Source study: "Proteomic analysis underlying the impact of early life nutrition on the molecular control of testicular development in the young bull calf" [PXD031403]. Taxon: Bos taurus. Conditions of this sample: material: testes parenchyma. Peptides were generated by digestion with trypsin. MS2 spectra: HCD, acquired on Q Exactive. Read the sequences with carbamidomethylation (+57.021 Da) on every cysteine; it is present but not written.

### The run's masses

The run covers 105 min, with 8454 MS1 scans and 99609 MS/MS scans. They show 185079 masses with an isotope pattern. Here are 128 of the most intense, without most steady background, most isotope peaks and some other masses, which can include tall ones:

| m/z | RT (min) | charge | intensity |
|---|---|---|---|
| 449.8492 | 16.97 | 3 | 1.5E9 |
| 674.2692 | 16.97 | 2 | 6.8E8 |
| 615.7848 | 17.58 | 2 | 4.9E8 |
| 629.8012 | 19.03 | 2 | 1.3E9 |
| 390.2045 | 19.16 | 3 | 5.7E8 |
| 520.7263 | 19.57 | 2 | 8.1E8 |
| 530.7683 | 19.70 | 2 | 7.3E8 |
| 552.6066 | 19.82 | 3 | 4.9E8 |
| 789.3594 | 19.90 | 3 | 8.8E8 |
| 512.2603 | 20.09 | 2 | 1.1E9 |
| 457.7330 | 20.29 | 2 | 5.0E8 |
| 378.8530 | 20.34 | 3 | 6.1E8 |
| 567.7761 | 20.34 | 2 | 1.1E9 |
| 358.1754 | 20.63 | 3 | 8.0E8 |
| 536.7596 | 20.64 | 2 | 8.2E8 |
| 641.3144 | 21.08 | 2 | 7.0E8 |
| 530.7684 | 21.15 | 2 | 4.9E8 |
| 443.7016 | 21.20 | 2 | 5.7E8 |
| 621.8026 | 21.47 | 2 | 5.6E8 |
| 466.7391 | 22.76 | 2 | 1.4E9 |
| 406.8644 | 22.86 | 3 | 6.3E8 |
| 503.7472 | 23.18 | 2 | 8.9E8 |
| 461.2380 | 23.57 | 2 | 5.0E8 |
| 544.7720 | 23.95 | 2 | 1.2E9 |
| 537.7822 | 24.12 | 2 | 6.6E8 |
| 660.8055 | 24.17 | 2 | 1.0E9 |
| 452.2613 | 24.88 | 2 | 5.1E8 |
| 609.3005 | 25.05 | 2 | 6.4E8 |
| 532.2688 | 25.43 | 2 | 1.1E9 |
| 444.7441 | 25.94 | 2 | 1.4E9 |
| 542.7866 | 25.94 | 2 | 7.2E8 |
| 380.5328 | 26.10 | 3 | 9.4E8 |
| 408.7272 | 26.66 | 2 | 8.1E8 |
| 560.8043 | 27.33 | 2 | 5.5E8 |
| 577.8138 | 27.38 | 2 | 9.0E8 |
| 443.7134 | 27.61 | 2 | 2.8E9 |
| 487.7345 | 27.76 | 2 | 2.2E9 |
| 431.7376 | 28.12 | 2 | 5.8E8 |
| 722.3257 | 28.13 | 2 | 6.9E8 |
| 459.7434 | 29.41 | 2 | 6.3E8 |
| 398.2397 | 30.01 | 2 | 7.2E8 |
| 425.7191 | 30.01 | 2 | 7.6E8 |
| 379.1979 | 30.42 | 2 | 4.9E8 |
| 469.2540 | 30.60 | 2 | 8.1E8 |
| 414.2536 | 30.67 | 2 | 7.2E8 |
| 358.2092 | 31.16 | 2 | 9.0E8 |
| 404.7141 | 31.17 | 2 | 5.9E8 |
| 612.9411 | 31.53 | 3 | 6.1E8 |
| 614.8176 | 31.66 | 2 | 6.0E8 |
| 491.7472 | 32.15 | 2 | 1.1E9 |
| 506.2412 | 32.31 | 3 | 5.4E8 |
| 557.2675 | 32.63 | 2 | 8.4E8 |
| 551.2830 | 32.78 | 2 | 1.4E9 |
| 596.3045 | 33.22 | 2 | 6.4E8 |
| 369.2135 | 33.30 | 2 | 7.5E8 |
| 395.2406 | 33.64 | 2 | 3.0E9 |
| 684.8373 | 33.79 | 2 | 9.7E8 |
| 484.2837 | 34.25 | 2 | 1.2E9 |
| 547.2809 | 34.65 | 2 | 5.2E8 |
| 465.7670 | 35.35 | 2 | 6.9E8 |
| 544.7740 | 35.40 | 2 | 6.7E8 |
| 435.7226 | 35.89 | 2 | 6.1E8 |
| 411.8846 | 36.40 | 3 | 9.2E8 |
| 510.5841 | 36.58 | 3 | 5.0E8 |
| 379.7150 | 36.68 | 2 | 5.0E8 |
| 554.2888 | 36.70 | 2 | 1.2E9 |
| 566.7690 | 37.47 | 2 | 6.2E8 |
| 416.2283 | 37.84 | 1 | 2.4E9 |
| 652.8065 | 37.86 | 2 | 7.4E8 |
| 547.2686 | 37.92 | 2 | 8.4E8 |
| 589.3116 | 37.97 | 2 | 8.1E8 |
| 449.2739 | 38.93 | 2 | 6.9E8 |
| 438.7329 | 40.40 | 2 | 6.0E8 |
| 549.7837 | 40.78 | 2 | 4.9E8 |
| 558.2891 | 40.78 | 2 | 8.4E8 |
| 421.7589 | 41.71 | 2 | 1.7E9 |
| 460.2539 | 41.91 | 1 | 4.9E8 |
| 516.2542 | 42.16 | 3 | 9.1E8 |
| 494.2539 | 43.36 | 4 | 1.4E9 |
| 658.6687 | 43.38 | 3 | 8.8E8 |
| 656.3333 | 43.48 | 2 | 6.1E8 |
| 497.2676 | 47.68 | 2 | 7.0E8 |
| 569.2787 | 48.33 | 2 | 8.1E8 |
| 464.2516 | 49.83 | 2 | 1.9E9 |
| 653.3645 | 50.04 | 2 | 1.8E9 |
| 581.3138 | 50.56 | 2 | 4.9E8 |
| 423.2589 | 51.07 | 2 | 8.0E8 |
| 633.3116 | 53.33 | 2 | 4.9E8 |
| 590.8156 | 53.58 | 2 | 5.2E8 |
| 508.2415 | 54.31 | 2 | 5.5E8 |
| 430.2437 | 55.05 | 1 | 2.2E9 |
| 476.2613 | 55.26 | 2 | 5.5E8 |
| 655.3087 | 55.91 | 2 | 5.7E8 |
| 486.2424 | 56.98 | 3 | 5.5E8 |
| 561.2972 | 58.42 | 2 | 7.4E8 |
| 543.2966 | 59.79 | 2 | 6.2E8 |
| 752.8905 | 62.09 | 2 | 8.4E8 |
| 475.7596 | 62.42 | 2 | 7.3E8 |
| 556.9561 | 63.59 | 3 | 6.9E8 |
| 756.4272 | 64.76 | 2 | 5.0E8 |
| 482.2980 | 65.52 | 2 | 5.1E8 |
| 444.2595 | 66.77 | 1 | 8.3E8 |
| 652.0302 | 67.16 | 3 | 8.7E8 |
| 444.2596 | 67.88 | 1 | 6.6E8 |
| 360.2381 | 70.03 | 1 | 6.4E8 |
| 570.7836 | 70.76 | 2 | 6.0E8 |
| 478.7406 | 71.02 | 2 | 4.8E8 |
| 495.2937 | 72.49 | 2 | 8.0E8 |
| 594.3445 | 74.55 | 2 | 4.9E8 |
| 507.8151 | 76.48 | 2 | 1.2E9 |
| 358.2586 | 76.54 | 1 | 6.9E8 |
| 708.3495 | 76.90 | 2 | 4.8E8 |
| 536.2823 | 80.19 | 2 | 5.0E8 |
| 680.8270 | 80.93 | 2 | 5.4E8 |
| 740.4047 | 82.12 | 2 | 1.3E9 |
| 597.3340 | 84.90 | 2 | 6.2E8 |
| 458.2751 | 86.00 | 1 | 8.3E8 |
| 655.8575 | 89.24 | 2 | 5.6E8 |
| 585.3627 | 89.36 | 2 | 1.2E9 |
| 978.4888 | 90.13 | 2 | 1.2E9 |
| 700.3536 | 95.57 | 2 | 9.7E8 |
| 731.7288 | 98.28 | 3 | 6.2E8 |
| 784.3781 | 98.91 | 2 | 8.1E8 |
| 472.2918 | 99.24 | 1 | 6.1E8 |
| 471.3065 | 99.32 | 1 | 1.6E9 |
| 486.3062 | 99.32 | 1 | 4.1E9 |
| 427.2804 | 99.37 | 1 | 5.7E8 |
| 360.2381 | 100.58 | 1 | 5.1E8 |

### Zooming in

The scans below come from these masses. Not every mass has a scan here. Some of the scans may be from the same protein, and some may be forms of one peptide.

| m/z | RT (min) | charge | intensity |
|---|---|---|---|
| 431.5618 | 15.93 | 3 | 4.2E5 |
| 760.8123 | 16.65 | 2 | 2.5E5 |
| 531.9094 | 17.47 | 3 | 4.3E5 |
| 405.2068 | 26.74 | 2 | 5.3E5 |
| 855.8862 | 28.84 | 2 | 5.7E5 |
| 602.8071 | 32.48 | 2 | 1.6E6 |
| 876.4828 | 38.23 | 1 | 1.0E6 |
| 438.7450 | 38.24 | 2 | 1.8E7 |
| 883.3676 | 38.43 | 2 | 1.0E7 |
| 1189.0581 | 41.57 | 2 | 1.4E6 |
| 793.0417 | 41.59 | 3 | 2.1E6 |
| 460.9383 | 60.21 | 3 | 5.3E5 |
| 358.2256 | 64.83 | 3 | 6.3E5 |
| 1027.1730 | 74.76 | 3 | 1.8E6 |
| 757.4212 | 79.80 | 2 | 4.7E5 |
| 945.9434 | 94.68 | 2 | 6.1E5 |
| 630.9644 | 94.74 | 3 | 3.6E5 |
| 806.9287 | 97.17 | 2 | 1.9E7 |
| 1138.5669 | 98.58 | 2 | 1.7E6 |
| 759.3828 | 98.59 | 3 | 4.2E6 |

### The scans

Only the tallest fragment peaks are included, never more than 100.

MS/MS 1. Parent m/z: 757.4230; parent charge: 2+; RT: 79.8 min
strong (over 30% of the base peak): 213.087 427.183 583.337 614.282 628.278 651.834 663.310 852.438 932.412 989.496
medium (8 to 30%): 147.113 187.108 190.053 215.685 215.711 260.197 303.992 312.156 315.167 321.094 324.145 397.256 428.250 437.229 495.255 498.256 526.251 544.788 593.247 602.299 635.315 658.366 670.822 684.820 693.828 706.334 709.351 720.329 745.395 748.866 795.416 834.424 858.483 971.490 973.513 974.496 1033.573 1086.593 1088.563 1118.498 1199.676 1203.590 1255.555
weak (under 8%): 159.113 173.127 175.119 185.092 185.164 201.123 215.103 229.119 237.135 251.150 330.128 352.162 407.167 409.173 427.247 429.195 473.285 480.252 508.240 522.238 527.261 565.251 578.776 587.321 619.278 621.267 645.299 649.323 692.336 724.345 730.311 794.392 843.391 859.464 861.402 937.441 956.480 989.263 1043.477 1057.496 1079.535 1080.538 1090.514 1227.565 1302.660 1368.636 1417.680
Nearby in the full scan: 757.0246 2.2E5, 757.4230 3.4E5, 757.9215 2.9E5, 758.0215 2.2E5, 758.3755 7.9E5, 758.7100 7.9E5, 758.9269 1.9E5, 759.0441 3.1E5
Fragment annotation: 175.12: y1 +R, 473.29: y4 +GLQ, 587.32: y5 +N, 658.37: y6 +A, 745.40: y7 +S, 858.48: y8 +L, 973.51: y9 +D, 1086.59: y10 +L, 1199.68: y11 +L, 187.11: b2 +SV, 315.17: b3 +Q, 428.25: b4 +L, 956.48: y9-NH3, 159.11: a2
Best hit: SVQLLDLSANGLQR
Estimated confidence: 90%
Next best: n/a

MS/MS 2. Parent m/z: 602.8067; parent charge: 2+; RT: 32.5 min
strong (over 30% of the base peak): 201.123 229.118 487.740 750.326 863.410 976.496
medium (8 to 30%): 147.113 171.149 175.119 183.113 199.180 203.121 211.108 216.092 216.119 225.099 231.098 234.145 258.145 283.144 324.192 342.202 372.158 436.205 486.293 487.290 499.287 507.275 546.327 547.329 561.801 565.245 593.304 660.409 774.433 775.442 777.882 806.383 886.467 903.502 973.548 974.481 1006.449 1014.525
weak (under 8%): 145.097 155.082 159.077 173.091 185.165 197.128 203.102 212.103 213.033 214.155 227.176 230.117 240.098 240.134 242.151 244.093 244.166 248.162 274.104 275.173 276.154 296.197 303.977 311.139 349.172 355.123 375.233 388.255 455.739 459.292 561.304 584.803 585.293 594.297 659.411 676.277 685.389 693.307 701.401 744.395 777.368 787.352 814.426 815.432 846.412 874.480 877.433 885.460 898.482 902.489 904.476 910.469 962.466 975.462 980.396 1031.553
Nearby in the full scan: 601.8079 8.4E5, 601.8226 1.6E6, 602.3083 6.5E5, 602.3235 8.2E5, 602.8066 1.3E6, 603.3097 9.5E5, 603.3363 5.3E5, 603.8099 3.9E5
Fragment annotation: 147.11: y1 +K, 234.15: y2 +S, 349.17: y3 +D, 436.21: y4 +S, 565.25: y5 +E, 693.31: y6 +Q, 750.33: y7 +G, 863.41: y8 +L, 976.50: y9 +I, 229.12: b2 +EV, 342.20: b3 +I, 676.28: y6-NH3, 211.11: b2-H2O, 324.19: b3-H2O, 201.12: a2, 594.30: parent-NH3++
Best hit: EVILGQESDSK
Estimated confidence: 99%
Next best: n/a
Further peaks fit a co-eluting peptide: ATQQDLSALQK (2+), giving 173.09: b2, 275.17: y2, 388.26: y3, 459.29: y4, 546.33: y5, 659.41: y6, 774.43: y7, 902.49: y8

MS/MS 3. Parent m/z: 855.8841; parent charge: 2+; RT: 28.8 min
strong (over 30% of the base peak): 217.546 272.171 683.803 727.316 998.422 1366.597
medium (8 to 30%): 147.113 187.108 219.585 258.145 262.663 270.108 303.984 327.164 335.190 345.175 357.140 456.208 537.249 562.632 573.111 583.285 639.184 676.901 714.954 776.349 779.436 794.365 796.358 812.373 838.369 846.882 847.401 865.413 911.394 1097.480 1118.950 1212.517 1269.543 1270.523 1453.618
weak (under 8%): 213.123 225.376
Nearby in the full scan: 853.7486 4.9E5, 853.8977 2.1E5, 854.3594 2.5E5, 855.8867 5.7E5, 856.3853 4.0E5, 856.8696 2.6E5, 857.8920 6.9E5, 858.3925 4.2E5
Fragment annotation: 147.11: y1 +K, 335.19: y3 +ST, 537.25: y5 +SD, 796.36: y8 +SAT, 911.39: y9 +D, 456.21: y9++, 998.42: y10 +S, 1097.48: y11 +V, 1212.52: y12 +D, 1269.54: y13 +G, 1366.60: y14 +P, 683.80: y14++, 1453.62: y15 +S, 727.32: y15++, 258.15: b3 +TGV, 345.18: b4 +S, 327.16: b4-H2O, 846.88: parent-H2O++, 187.11: int. VS, 270.11: int. PGD, 357.14: int. SPGD
Best hit: TGVSPGDVSDSATSDSTK
Estimated confidence: 99%
Next best: n/a

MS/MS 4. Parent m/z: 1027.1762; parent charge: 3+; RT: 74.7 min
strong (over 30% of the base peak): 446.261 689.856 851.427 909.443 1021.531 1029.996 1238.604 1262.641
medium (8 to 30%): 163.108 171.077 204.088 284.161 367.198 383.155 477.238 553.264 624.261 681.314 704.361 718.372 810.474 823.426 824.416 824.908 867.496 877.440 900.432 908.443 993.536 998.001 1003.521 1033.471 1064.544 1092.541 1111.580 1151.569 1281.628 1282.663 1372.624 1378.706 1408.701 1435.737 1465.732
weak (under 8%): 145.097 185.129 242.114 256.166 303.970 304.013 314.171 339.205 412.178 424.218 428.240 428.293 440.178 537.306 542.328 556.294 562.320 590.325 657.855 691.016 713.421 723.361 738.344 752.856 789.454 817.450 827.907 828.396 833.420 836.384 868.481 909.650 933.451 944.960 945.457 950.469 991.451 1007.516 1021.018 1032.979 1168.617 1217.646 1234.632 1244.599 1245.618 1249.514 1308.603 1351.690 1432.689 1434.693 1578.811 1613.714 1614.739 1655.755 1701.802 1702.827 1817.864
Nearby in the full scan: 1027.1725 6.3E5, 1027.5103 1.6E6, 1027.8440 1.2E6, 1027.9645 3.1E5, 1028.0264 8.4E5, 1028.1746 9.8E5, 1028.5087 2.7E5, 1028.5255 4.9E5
Fragment annotation: 713.42: y7, 810.47: y8 +P, 867.50: y9 +G, 1111.58: y11 +PM(+15.99), 556.29: y11++, 1168.62: y12 +G, 1378.71: y14 +PP(+15.99), 689.86: y14++, 1435.74: y15 +G, 718.37: y15++, 824.42: y17++ +PD, 1817.86: y19 +P(+15.99)G, 909.44: y19++, 944.96: y20++ +A, 1030.00: y22++ +P(+15.99)G, 284.16: b3 +GIP(+15.99), 537.31: b6 +GPV, 723.36: b8 +GE, 851.43: b9 +Q, 908.44: b10 +G, 1021.53: b11 +L, 1262.64: b14 +P(+15.99)GA, 1432.69: b16 +P(+15.99)G, 1701.80: b19 +PDG, 1151.57: y12-NH3, 1217.65: y13-CH4SO, 657.86: y14-CH4SO++, 877.44: y19-CH4SO++, 900.43: y19-H2O++, 998.00: y22-CH4SO++, 833.42: b9-H2O, 1003.52: b11-H2O, 1245.62: b14-NH3, 256.17: a3, 823.43: a9, 993.54: a11, 171.08: int. P(+15.99)G, 242.11: int. P(+15.99)GA, 367.20: int. P(+15.99)GPV, 383.16: int. P(+15.99)GPD, 424.22: int. P(+15.99)GPVG, 440.18: int. P(+15.99)GPDG, 553.26: int. P(+15.99)GPVGE, 945.46: y20++ M+1
Best hit: GIP(+15.99)GPVGEQGLP(+15.99)GAP(+15.99)GPDGPP(+15.99)GPM(+15.99)GPP(+15.99)GLP(+15.99)GLK
Estimated confidence: 55%
Next best: GIP(+15.99)GPVGEQGLP(+15.99)GAP(+15.99)GPDGPP(+15.99)GP(+15.99)MGPP(+15.99)GLP(+15.99)GLK (10%)
Too few site-determining ions to place the modification firmly.

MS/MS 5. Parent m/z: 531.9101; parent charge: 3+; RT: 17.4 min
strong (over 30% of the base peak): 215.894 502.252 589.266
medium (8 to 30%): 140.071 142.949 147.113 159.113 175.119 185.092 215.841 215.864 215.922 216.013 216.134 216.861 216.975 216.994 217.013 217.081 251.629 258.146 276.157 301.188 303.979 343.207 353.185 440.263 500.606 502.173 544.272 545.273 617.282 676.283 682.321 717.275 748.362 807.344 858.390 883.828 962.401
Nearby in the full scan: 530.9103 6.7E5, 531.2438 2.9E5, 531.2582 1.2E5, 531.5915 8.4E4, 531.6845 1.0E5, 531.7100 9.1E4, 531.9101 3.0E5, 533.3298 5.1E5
Fragment annotation: 147.11: y1 +K, 276.16: y2 +E, 502.25: y4 +PE, 251.63: y4++, 617.28: y5 +D, 962.40: y8 +EDT, 589.27: y10++ +SK, 682.32: y12++ +SV, 258.15: y2-H2O, 858.39: b8-H2O
Best hit: ETSVSKEDTDPEEK
Estimated confidence: 99%
Next best: n/a

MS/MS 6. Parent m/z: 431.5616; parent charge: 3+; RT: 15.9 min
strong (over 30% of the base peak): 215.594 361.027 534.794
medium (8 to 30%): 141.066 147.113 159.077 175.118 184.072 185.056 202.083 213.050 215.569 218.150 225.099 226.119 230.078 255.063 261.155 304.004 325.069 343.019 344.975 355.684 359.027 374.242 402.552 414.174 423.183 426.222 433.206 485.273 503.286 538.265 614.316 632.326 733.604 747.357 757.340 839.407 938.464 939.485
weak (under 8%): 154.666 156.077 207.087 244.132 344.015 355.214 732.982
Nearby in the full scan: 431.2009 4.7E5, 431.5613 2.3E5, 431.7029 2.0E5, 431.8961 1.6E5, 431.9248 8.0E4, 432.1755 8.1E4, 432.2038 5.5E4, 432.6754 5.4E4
Fragment annotation: 147.11: y1 +K, 218.15: y2 +A, 355.21: y3 +H, 534.79: y9++, 402.55: y10+++ +H, 225.10: b2 +SH, 355.68: b6++, 839.41: b7 +E, 938.46: b8 +V, 538.27: b9++ +H, 207.09: b2-H2O
Best hit: SHIRTDEVHAK
Estimated confidence: 99%
Next best: n/a
Further peaks fit a co-eluting peptide: NDEELNK (2+), giving 230.08: b2, 261.16: y2, 374.24: y3, 503.29: y4, 632.33: y5, 747.36: y6

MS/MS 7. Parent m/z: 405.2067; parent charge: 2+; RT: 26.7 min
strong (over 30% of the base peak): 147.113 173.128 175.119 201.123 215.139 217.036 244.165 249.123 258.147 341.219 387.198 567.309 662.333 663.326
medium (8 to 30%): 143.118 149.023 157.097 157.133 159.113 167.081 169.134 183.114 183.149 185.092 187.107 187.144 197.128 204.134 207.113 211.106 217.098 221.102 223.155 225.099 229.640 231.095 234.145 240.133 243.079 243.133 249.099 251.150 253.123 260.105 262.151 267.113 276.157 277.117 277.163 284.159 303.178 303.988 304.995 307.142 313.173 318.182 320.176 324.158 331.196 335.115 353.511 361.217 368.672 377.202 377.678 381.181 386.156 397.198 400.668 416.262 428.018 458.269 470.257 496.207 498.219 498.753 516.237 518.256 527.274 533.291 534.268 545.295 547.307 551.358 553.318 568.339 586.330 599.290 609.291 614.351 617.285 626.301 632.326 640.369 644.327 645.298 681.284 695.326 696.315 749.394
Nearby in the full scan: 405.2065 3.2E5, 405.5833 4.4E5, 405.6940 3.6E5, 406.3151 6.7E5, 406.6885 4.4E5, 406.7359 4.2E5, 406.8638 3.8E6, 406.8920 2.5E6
Fragment annotation: 147.11: y1 +K, 381.18: y3 +SM(+15.99), 496.21: y4 +D, 609.29: y5 +L, 201.12: b2 +LS, 545.30: y5-CH4SO, 632.33: y6-CH4SO, 183.11: b2-H2O, 173.13: a2
Best hit: LSLDSM(+15.99)K
Estimated confidence: 90%
Next best: n/a

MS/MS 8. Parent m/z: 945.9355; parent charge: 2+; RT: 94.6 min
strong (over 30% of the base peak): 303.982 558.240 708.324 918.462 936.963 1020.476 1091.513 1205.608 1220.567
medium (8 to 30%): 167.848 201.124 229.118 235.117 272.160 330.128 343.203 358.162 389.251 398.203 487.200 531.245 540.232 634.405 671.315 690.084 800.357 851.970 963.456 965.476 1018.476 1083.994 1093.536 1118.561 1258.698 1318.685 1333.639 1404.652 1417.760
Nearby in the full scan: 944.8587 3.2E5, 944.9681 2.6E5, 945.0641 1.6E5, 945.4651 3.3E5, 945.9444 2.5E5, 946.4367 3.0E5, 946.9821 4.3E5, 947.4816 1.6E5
Fragment annotation: 389.25: y3 +TLR, 963.46: y8, 1020.48: y9 +G, 1091.51: y10 +A, 1220.57: y11 +E, 1333.64: y12 +L, 229.12: b2 +DL, 358.16: b3 +E, 487.20: b4 +E, 558.24: b5 +A, 671.32: b6 +L, 800.36: b7 +E, 540.23: b5-H2O, 201.12: a2, 330.13: int. EEA
Best hit: DLEEALEAGGCDLETLR
Estimated confidence: 90%
Next best: n/a

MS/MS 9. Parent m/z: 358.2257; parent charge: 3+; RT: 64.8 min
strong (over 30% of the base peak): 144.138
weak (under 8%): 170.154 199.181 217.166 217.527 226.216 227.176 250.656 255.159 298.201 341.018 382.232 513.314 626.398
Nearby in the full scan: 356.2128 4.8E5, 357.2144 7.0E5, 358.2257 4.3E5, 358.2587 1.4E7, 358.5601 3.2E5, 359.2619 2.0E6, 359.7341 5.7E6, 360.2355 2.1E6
Fragment annotation: 513.31: y4, 626.40: y5 +L, 382.23: y6++ +H, 255.16: y6+++
Best hit: PLVHLQLPR
Estimated confidence: 85%
Next best: n/a

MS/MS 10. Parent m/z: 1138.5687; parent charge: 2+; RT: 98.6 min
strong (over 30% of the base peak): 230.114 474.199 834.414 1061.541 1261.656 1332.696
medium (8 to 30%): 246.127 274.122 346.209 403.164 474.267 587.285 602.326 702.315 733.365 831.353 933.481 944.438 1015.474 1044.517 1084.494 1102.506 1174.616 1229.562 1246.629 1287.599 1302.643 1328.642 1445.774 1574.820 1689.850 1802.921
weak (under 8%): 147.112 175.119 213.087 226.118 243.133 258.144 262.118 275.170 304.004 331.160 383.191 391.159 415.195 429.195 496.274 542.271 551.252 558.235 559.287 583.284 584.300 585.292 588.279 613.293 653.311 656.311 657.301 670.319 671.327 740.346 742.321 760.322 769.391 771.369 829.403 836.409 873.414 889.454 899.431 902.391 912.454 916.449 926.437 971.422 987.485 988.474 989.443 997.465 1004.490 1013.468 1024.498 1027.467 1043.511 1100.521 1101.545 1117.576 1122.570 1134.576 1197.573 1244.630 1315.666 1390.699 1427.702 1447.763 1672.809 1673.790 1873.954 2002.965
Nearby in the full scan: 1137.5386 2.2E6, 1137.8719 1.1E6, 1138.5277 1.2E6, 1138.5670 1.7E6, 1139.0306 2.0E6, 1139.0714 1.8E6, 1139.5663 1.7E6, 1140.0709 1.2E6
Fragment annotation: 147.11: y1 +K, 275.17: y2 +Q, 346.21: y3 +A, 474.27: y4 +Q, 602.33: y5 +Q, 733.37: y6 +M, 834.41: y7 +T, 933.48: y8 +V, 1061.54: y9 +Q, 1174.62: y10 +L, 1261.66: y11 +S, 1332.70: y12 +A, 1445.77: y13 +L, 1574.82: y14 +E, 1689.85: y15 +D, 1802.92: y16 +L, 1873.95: y17 +A, 274.12: b2 +CI, 403.16: b3 +E, 474.20: b4 +A, 587.29: b5 +L, 702.32: b6 +D, 831.35: b7 +E, 944.44: b8 +L, 1015.47: b9 +A, 1102.51: b10 +S, 258.14: y2-NH3, 585.29: y5-NH3, 916.45: y8-NH3, 1044.52: y9-NH3, 1244.63: y11-NH3, 1315.67: y12-NH3, 1672.81: y15-NH3, 926.44: b8-H2O, 997.47: b9-H2O, 1084.49: b10-H2O, 1197.57: b11-H2O, 246.13: a2, 559.29: a5, 987.49: a9, 243.13: int. IE, 429.20: int. EALD
Best hit: CIEALDELASLQVTMQQAQK
Estimated confidence: 99%
Next best: n/a

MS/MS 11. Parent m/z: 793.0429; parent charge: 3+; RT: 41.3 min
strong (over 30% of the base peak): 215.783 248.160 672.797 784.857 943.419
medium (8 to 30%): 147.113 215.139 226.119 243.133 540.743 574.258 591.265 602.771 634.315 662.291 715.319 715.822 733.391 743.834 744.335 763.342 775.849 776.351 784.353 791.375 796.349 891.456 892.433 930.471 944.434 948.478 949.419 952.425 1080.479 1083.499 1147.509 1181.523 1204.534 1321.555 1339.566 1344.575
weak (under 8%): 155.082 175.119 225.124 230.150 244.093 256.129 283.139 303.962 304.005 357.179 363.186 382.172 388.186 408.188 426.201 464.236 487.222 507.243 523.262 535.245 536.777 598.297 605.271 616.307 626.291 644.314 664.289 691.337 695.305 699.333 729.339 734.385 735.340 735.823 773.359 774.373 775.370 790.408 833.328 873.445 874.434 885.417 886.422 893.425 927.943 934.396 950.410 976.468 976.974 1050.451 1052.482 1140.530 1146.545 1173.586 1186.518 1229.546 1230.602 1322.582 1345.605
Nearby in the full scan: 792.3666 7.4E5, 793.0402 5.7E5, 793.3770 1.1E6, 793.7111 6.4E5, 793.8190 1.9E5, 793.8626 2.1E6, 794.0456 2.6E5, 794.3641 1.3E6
Fragment annotation: 175.12: y1 +R, 605.27: y5, 662.29: y6 +G, 763.34: y7 +T, 382.17: y7++, 949.42: y9 +GE, 1050.45: y10 +T, 1147.51: y11 +P, 574.26: y11++, 1204.53: y12 +G, 602.77: y12++, 715.32: y14++ +PQ, 743.83: y15++ +G, 927.94: y19++, 976.47: y20++ +P, 256.13: b3 +TGP, 426.20: b5 +P(+15.99)G, 891.46: b10, 948.48: b11 +G, 1173.59: b13 +PQ, 1230.60: b14 +G, 598.30: y6-CH4SO, 1140.53: y12-CH4SO, 1186.52: y12-H2O, 784.35: y16-H2O++, 784.86: y16-NH3++, 1052.48: y22-H2O++, 408.19: b5-H2O, 774.37: b9-H2O, 873.45: b10-H2O, 930.47: b11-H2O, 283.14: int. GPQ, 715.82: y14++ M+1, 744.34: y15++ M+1, 775.37: b9-H2O M+1, 976.97: y20++ M+1
Best hit: TGPP(+15.99)GPP(+15.99)GVVGPQGPTGETGPM(+15.99)GER
Estimated confidence: 55%
Next best: TGPP(+15.99)GPP(+15.99)GVVGPQGPTGETGP(+15.99)MGER (15%)
Too few site-determining ions to place the modification firmly.

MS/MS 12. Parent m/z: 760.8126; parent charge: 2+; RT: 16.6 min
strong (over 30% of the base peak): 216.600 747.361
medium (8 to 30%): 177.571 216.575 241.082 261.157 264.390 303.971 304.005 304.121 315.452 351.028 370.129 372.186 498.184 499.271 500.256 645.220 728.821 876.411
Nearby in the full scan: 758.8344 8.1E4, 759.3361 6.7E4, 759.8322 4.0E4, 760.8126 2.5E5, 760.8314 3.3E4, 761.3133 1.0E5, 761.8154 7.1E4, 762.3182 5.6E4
Fragment annotation: 261.16: y2 +NK, 747.36: y6, 876.41: y7 +E, 241.08: b2 +(-17.03)-QE, 370.13: b3 +E, 498.18: b4 +Q, 645.22: b5 +M(+15.99), 372.19: y3-NH3, 500.26: y4-NH3
Best hit: (-17.03)-QEEQM(+15.99)ETEQQNK
Estimated confidence: 99%
Next best: n/a

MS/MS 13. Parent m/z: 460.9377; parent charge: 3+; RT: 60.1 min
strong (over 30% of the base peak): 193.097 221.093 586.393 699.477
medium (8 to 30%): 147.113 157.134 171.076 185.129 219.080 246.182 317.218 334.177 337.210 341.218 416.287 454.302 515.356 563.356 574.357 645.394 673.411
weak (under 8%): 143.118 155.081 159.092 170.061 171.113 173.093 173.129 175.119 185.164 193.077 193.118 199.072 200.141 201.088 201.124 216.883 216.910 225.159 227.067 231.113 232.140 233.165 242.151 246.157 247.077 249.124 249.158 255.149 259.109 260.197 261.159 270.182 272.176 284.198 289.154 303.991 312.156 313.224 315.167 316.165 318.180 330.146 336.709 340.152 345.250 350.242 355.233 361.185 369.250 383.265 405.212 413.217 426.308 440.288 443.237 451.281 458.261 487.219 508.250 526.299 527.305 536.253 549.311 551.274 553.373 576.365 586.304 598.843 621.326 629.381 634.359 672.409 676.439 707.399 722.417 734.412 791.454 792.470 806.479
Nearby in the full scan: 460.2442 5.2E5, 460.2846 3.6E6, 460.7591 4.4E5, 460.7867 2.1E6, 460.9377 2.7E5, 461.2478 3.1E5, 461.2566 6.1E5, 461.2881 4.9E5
Fragment annotation: 147.11: y1 +K, 246.18: y2 +V, 806.48: y7, 549.31: y10++ +GPH, 598.84: y11++ +V, 634.36: y12++ +A, 185.13: b2 +LA, 284.20: b3 +V, 341.22: b4 +G, 289.15: y5-NH3++, 157.13: a2, 313.22: a4
Best hit: LAVGPHVLQYGVK
Estimated confidence: 90%
Next best: n/a
Further peaks fit a co-eluting peptide: GYLAVAVVK (2+), giving 221.09: b2, 334.18: b3, 345.25: y3, 405.21: b4, 416.29: y4, 515.36: y5, 586.39: y6, 699.48: y7

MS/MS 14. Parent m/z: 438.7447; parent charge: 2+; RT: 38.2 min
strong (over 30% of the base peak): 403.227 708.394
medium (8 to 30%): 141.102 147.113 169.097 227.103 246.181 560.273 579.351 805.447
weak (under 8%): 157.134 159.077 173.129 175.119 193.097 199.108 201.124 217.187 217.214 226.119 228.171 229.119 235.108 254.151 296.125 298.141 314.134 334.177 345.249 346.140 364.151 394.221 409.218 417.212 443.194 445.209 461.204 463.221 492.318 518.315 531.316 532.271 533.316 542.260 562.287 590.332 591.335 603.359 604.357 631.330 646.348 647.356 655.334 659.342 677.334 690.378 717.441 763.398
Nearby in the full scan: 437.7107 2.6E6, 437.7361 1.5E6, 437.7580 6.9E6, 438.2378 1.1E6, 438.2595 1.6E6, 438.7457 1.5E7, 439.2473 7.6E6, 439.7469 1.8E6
Fragment annotation: 147.11: y1 +K, 246.18: y2 +V, 345.25: y3 +V, 492.32: y4 +F, 579.35: y5 +S, 708.39: y6 +E, 805.45: y7 +P, 403.23: y7++, 169.10: b2 +AP, 298.14: b3 +E, 228.17: y2-H2O, 690.38: y6-H2O, 394.22: y7-H2O++, 141.10: a2, 199.11: int. PE-CO, 227.10: int. PE, 235.11: int. SF, 296.13: int. PES-H2O, 314.13: int. PES, 334.18: int. SFV, 346.14: int. ESF-H2O, 364.15: int. ESF, 461.20: int. PESF, 463.22: int. ESFV, 560.27: int. PESFV, 659.34: int. PESFVV
Best hit: APESFVVK
Estimated confidence: 99%
Next best: n/a

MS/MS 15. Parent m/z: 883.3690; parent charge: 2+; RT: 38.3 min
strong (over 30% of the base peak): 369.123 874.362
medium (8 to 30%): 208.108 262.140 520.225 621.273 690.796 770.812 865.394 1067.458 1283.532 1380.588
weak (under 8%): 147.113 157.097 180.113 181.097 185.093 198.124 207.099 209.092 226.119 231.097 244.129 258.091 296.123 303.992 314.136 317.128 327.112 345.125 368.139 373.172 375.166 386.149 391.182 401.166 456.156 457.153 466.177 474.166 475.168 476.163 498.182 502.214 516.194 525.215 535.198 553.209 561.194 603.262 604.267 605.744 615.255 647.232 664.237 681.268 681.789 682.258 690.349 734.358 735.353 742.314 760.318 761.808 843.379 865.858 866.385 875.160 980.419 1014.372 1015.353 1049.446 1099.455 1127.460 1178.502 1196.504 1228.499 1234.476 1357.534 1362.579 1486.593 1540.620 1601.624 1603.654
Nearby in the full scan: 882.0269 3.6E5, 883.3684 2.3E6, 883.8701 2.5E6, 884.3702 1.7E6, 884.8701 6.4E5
Fragment annotation: 147.11: y1 +K, 262.14: y2 +D, 391.18: y3 +E, 520.23: y4 +E, 621.27: y5 +T, 734.36: y6 +I, 865.39: y7 +M, 980.42: y8 +D, 1067.46: y9 +S, 1196.50: y10 +E, 1283.53: y11 +S, 1380.59: y12 +P, 690.80: y12++, 1540.62: y13 +C, 770.81: y13++, 226.12: b2 +QP, 386.15: b3 +C, 244.13: y2-H2O, 373.17: y3-H2O, 502.21: y4-H2O, 603.26: y5-H2O, 1049.45: y9-H2O, 1362.58: y12-H2O, 681.79: y12-H2O++, 761.81: y13-H2O++, 208.11: b2-H2O, 209.09: b2-NH3, 368.14: b3-H2O, 369.12: b3-NH3, 466.18: b4-NH3, 553.21: b5-NH3, 681.27: b6-H2O, 1014.37: b9-H2O, 1015.35: b9-NH3, 1127.46: b10-H2O, 1228.50: b11-H2O, 1357.53: b12-H2O, 1486.59: b13-H2O, 1601.62: b14-H2O, 198.12: a2, 874.36: parent-H2O++, 157.10: int. PS-CO, 185.09: int. PS, 231.10: int. TE, 258.09: int. PC, 296.12: int. PSE-H2O, 314.14: int. PSE, 327.11: int. CPS-H2O, 345.13: int. CPS, 401.17: int. PSES, 474.17: int. CPSE, 475.17: int. TEED, 516.19: int. PSESD, 647.23: int. PSESDM
Best hit: QPCPSESDMITEEDK
Estimated confidence: 99%
Next best: n/a

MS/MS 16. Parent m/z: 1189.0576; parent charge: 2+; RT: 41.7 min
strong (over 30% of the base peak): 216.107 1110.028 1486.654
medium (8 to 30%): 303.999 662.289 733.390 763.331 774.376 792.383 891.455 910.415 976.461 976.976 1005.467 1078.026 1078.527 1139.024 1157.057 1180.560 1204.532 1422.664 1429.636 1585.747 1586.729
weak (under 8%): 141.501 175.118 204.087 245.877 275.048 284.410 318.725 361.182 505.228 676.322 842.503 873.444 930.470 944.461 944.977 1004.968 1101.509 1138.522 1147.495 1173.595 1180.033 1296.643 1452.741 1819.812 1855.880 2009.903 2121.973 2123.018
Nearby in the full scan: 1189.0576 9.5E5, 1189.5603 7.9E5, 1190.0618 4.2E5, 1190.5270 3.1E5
Fragment annotation: 175.12: y1 +R, 361.18: y3 +GE, 662.29: y6 +GPM(+15.99), 763.33: y7 +T, 1147.50: y11, 1204.53: y12 +G, 1429.64: y14 +PQ, 1486.65: y15 +G, 1585.75: y16 +V, 976.46: y20++, 1004.97: y21++ +G, 2121.97: y22 +P(+15.99), 1110.03: y23++ +P, 1138.52: y24++ +G, 792.38: b9, 891.46: b10 +V, 1173.60: b13 +GPQ, 1422.66: y15-CH4SO, 944.46: y20-CH4SO++, 1078.03: y23-CH4SO++, 1101.51: y23-NH3++, 774.38: b9-H2O, 873.44: b10-H2O, 930.47: b11-H2O, 1157.06: parent-CH4SO++, 1180.03: parent-H2O++, 1180.56: parent-NH3++, 1005.47: y21++ M+1, 1078.53: y23-CH4SO++ M+1, 1139.02: y24++ M+1
Best hit: TGPP(+15.99)GPP(+15.99)GVVGPQGPTGETGPM(+15.99)GER
Estimated confidence: 50%
Next best: TGPP(+15.99)GPP(+15.99)GVVGPQGPTGETGP(+15.99)MGER (20%)
Too few site-determining ions to place the modification firmly.

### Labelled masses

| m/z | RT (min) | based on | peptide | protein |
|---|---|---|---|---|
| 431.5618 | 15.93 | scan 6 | SHIRTDEVHAK | DDX1 |
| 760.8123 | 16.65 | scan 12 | (-17.03)-QEEQM(+15.99)ETEQQNK | PSIP1 |
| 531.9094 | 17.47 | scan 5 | ETSVSKEDTDPEEK | PSIP1 |
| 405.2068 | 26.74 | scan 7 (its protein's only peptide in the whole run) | LSLDSM(+15.99)K | ICOSLG (rests on one peptide) |
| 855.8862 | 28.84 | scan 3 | TGVSPGDVSDSATSDSTK | ARHGAP21 |
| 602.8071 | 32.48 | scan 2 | EVILGQESDSK | TBC1D23 |
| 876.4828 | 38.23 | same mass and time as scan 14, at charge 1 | APESFVVK | DDX1 |
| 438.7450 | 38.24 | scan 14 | APESFVVK | DDX1 |
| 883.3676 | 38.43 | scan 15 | QPCPSESDMITEEDK | PSIP1 |
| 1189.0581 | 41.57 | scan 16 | TGPP(+15.99)GPP(+15.99)GVVGPQGPTGETGPM(+15.99)GER (only a guess) | COL5A1, if the peptide is right |
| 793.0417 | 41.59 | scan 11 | TGPP(+15.99)GPP(+15.99)GVVGPQGPTGETGPM(+15.99)GER (uncertain) | COL5A1, if the peptide is right |
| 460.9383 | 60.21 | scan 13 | LAVGPHVLQYGVK | ALG1 |
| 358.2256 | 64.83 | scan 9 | PLVHLQLPR | TBC1D23 |
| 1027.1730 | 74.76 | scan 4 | GIP(+15.99)GPVGEQGLP(+15.99)GAP(+15.99)GPDGPP(+15.99)GPM(+15.99)GPP(+15.99)GLP(+15.99)GLK (uncertain) | COL5A1, if the peptide is right |
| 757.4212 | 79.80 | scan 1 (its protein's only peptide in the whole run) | SVQLLDLSANGLQR | LRRC25 (rests on one peptide) |
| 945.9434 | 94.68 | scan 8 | DLEEALEAGGCDLETLR | TBC1D23 |
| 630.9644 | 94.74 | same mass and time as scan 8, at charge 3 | DLEEALEAGGCDLETLR | TBC1D23 |
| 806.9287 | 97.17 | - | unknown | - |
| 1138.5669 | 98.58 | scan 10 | CIEALDELASLQVTMQQAQK | PSIP1 |
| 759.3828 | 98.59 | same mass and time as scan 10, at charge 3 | CIEALDELASLQVTMQQAQK | PSIP1 |

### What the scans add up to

- Scans 2, 8 and 9: 3 peptides of TBC1 domain family member 23 (TBC1D23, A0AAA9SG84). These scans cover residues 86-102, 199-207 and 308-318 of its 765 residues.
- Scans 5, 10, 12 and 15: 4 peptides of PC4 and SFRS1-interacting protein (PSIP1, Q8MJG1). These scans cover residues 114-127, 202-216, 318-329 and 373-392 of its 530 residues.
- Scans 6 and 14: 2 peptides of ATP-dependent RNA helicase DDX1 (DDX1, Q0IIK5). These scans cover residues 261-268 and 462-472 of its 740 residues.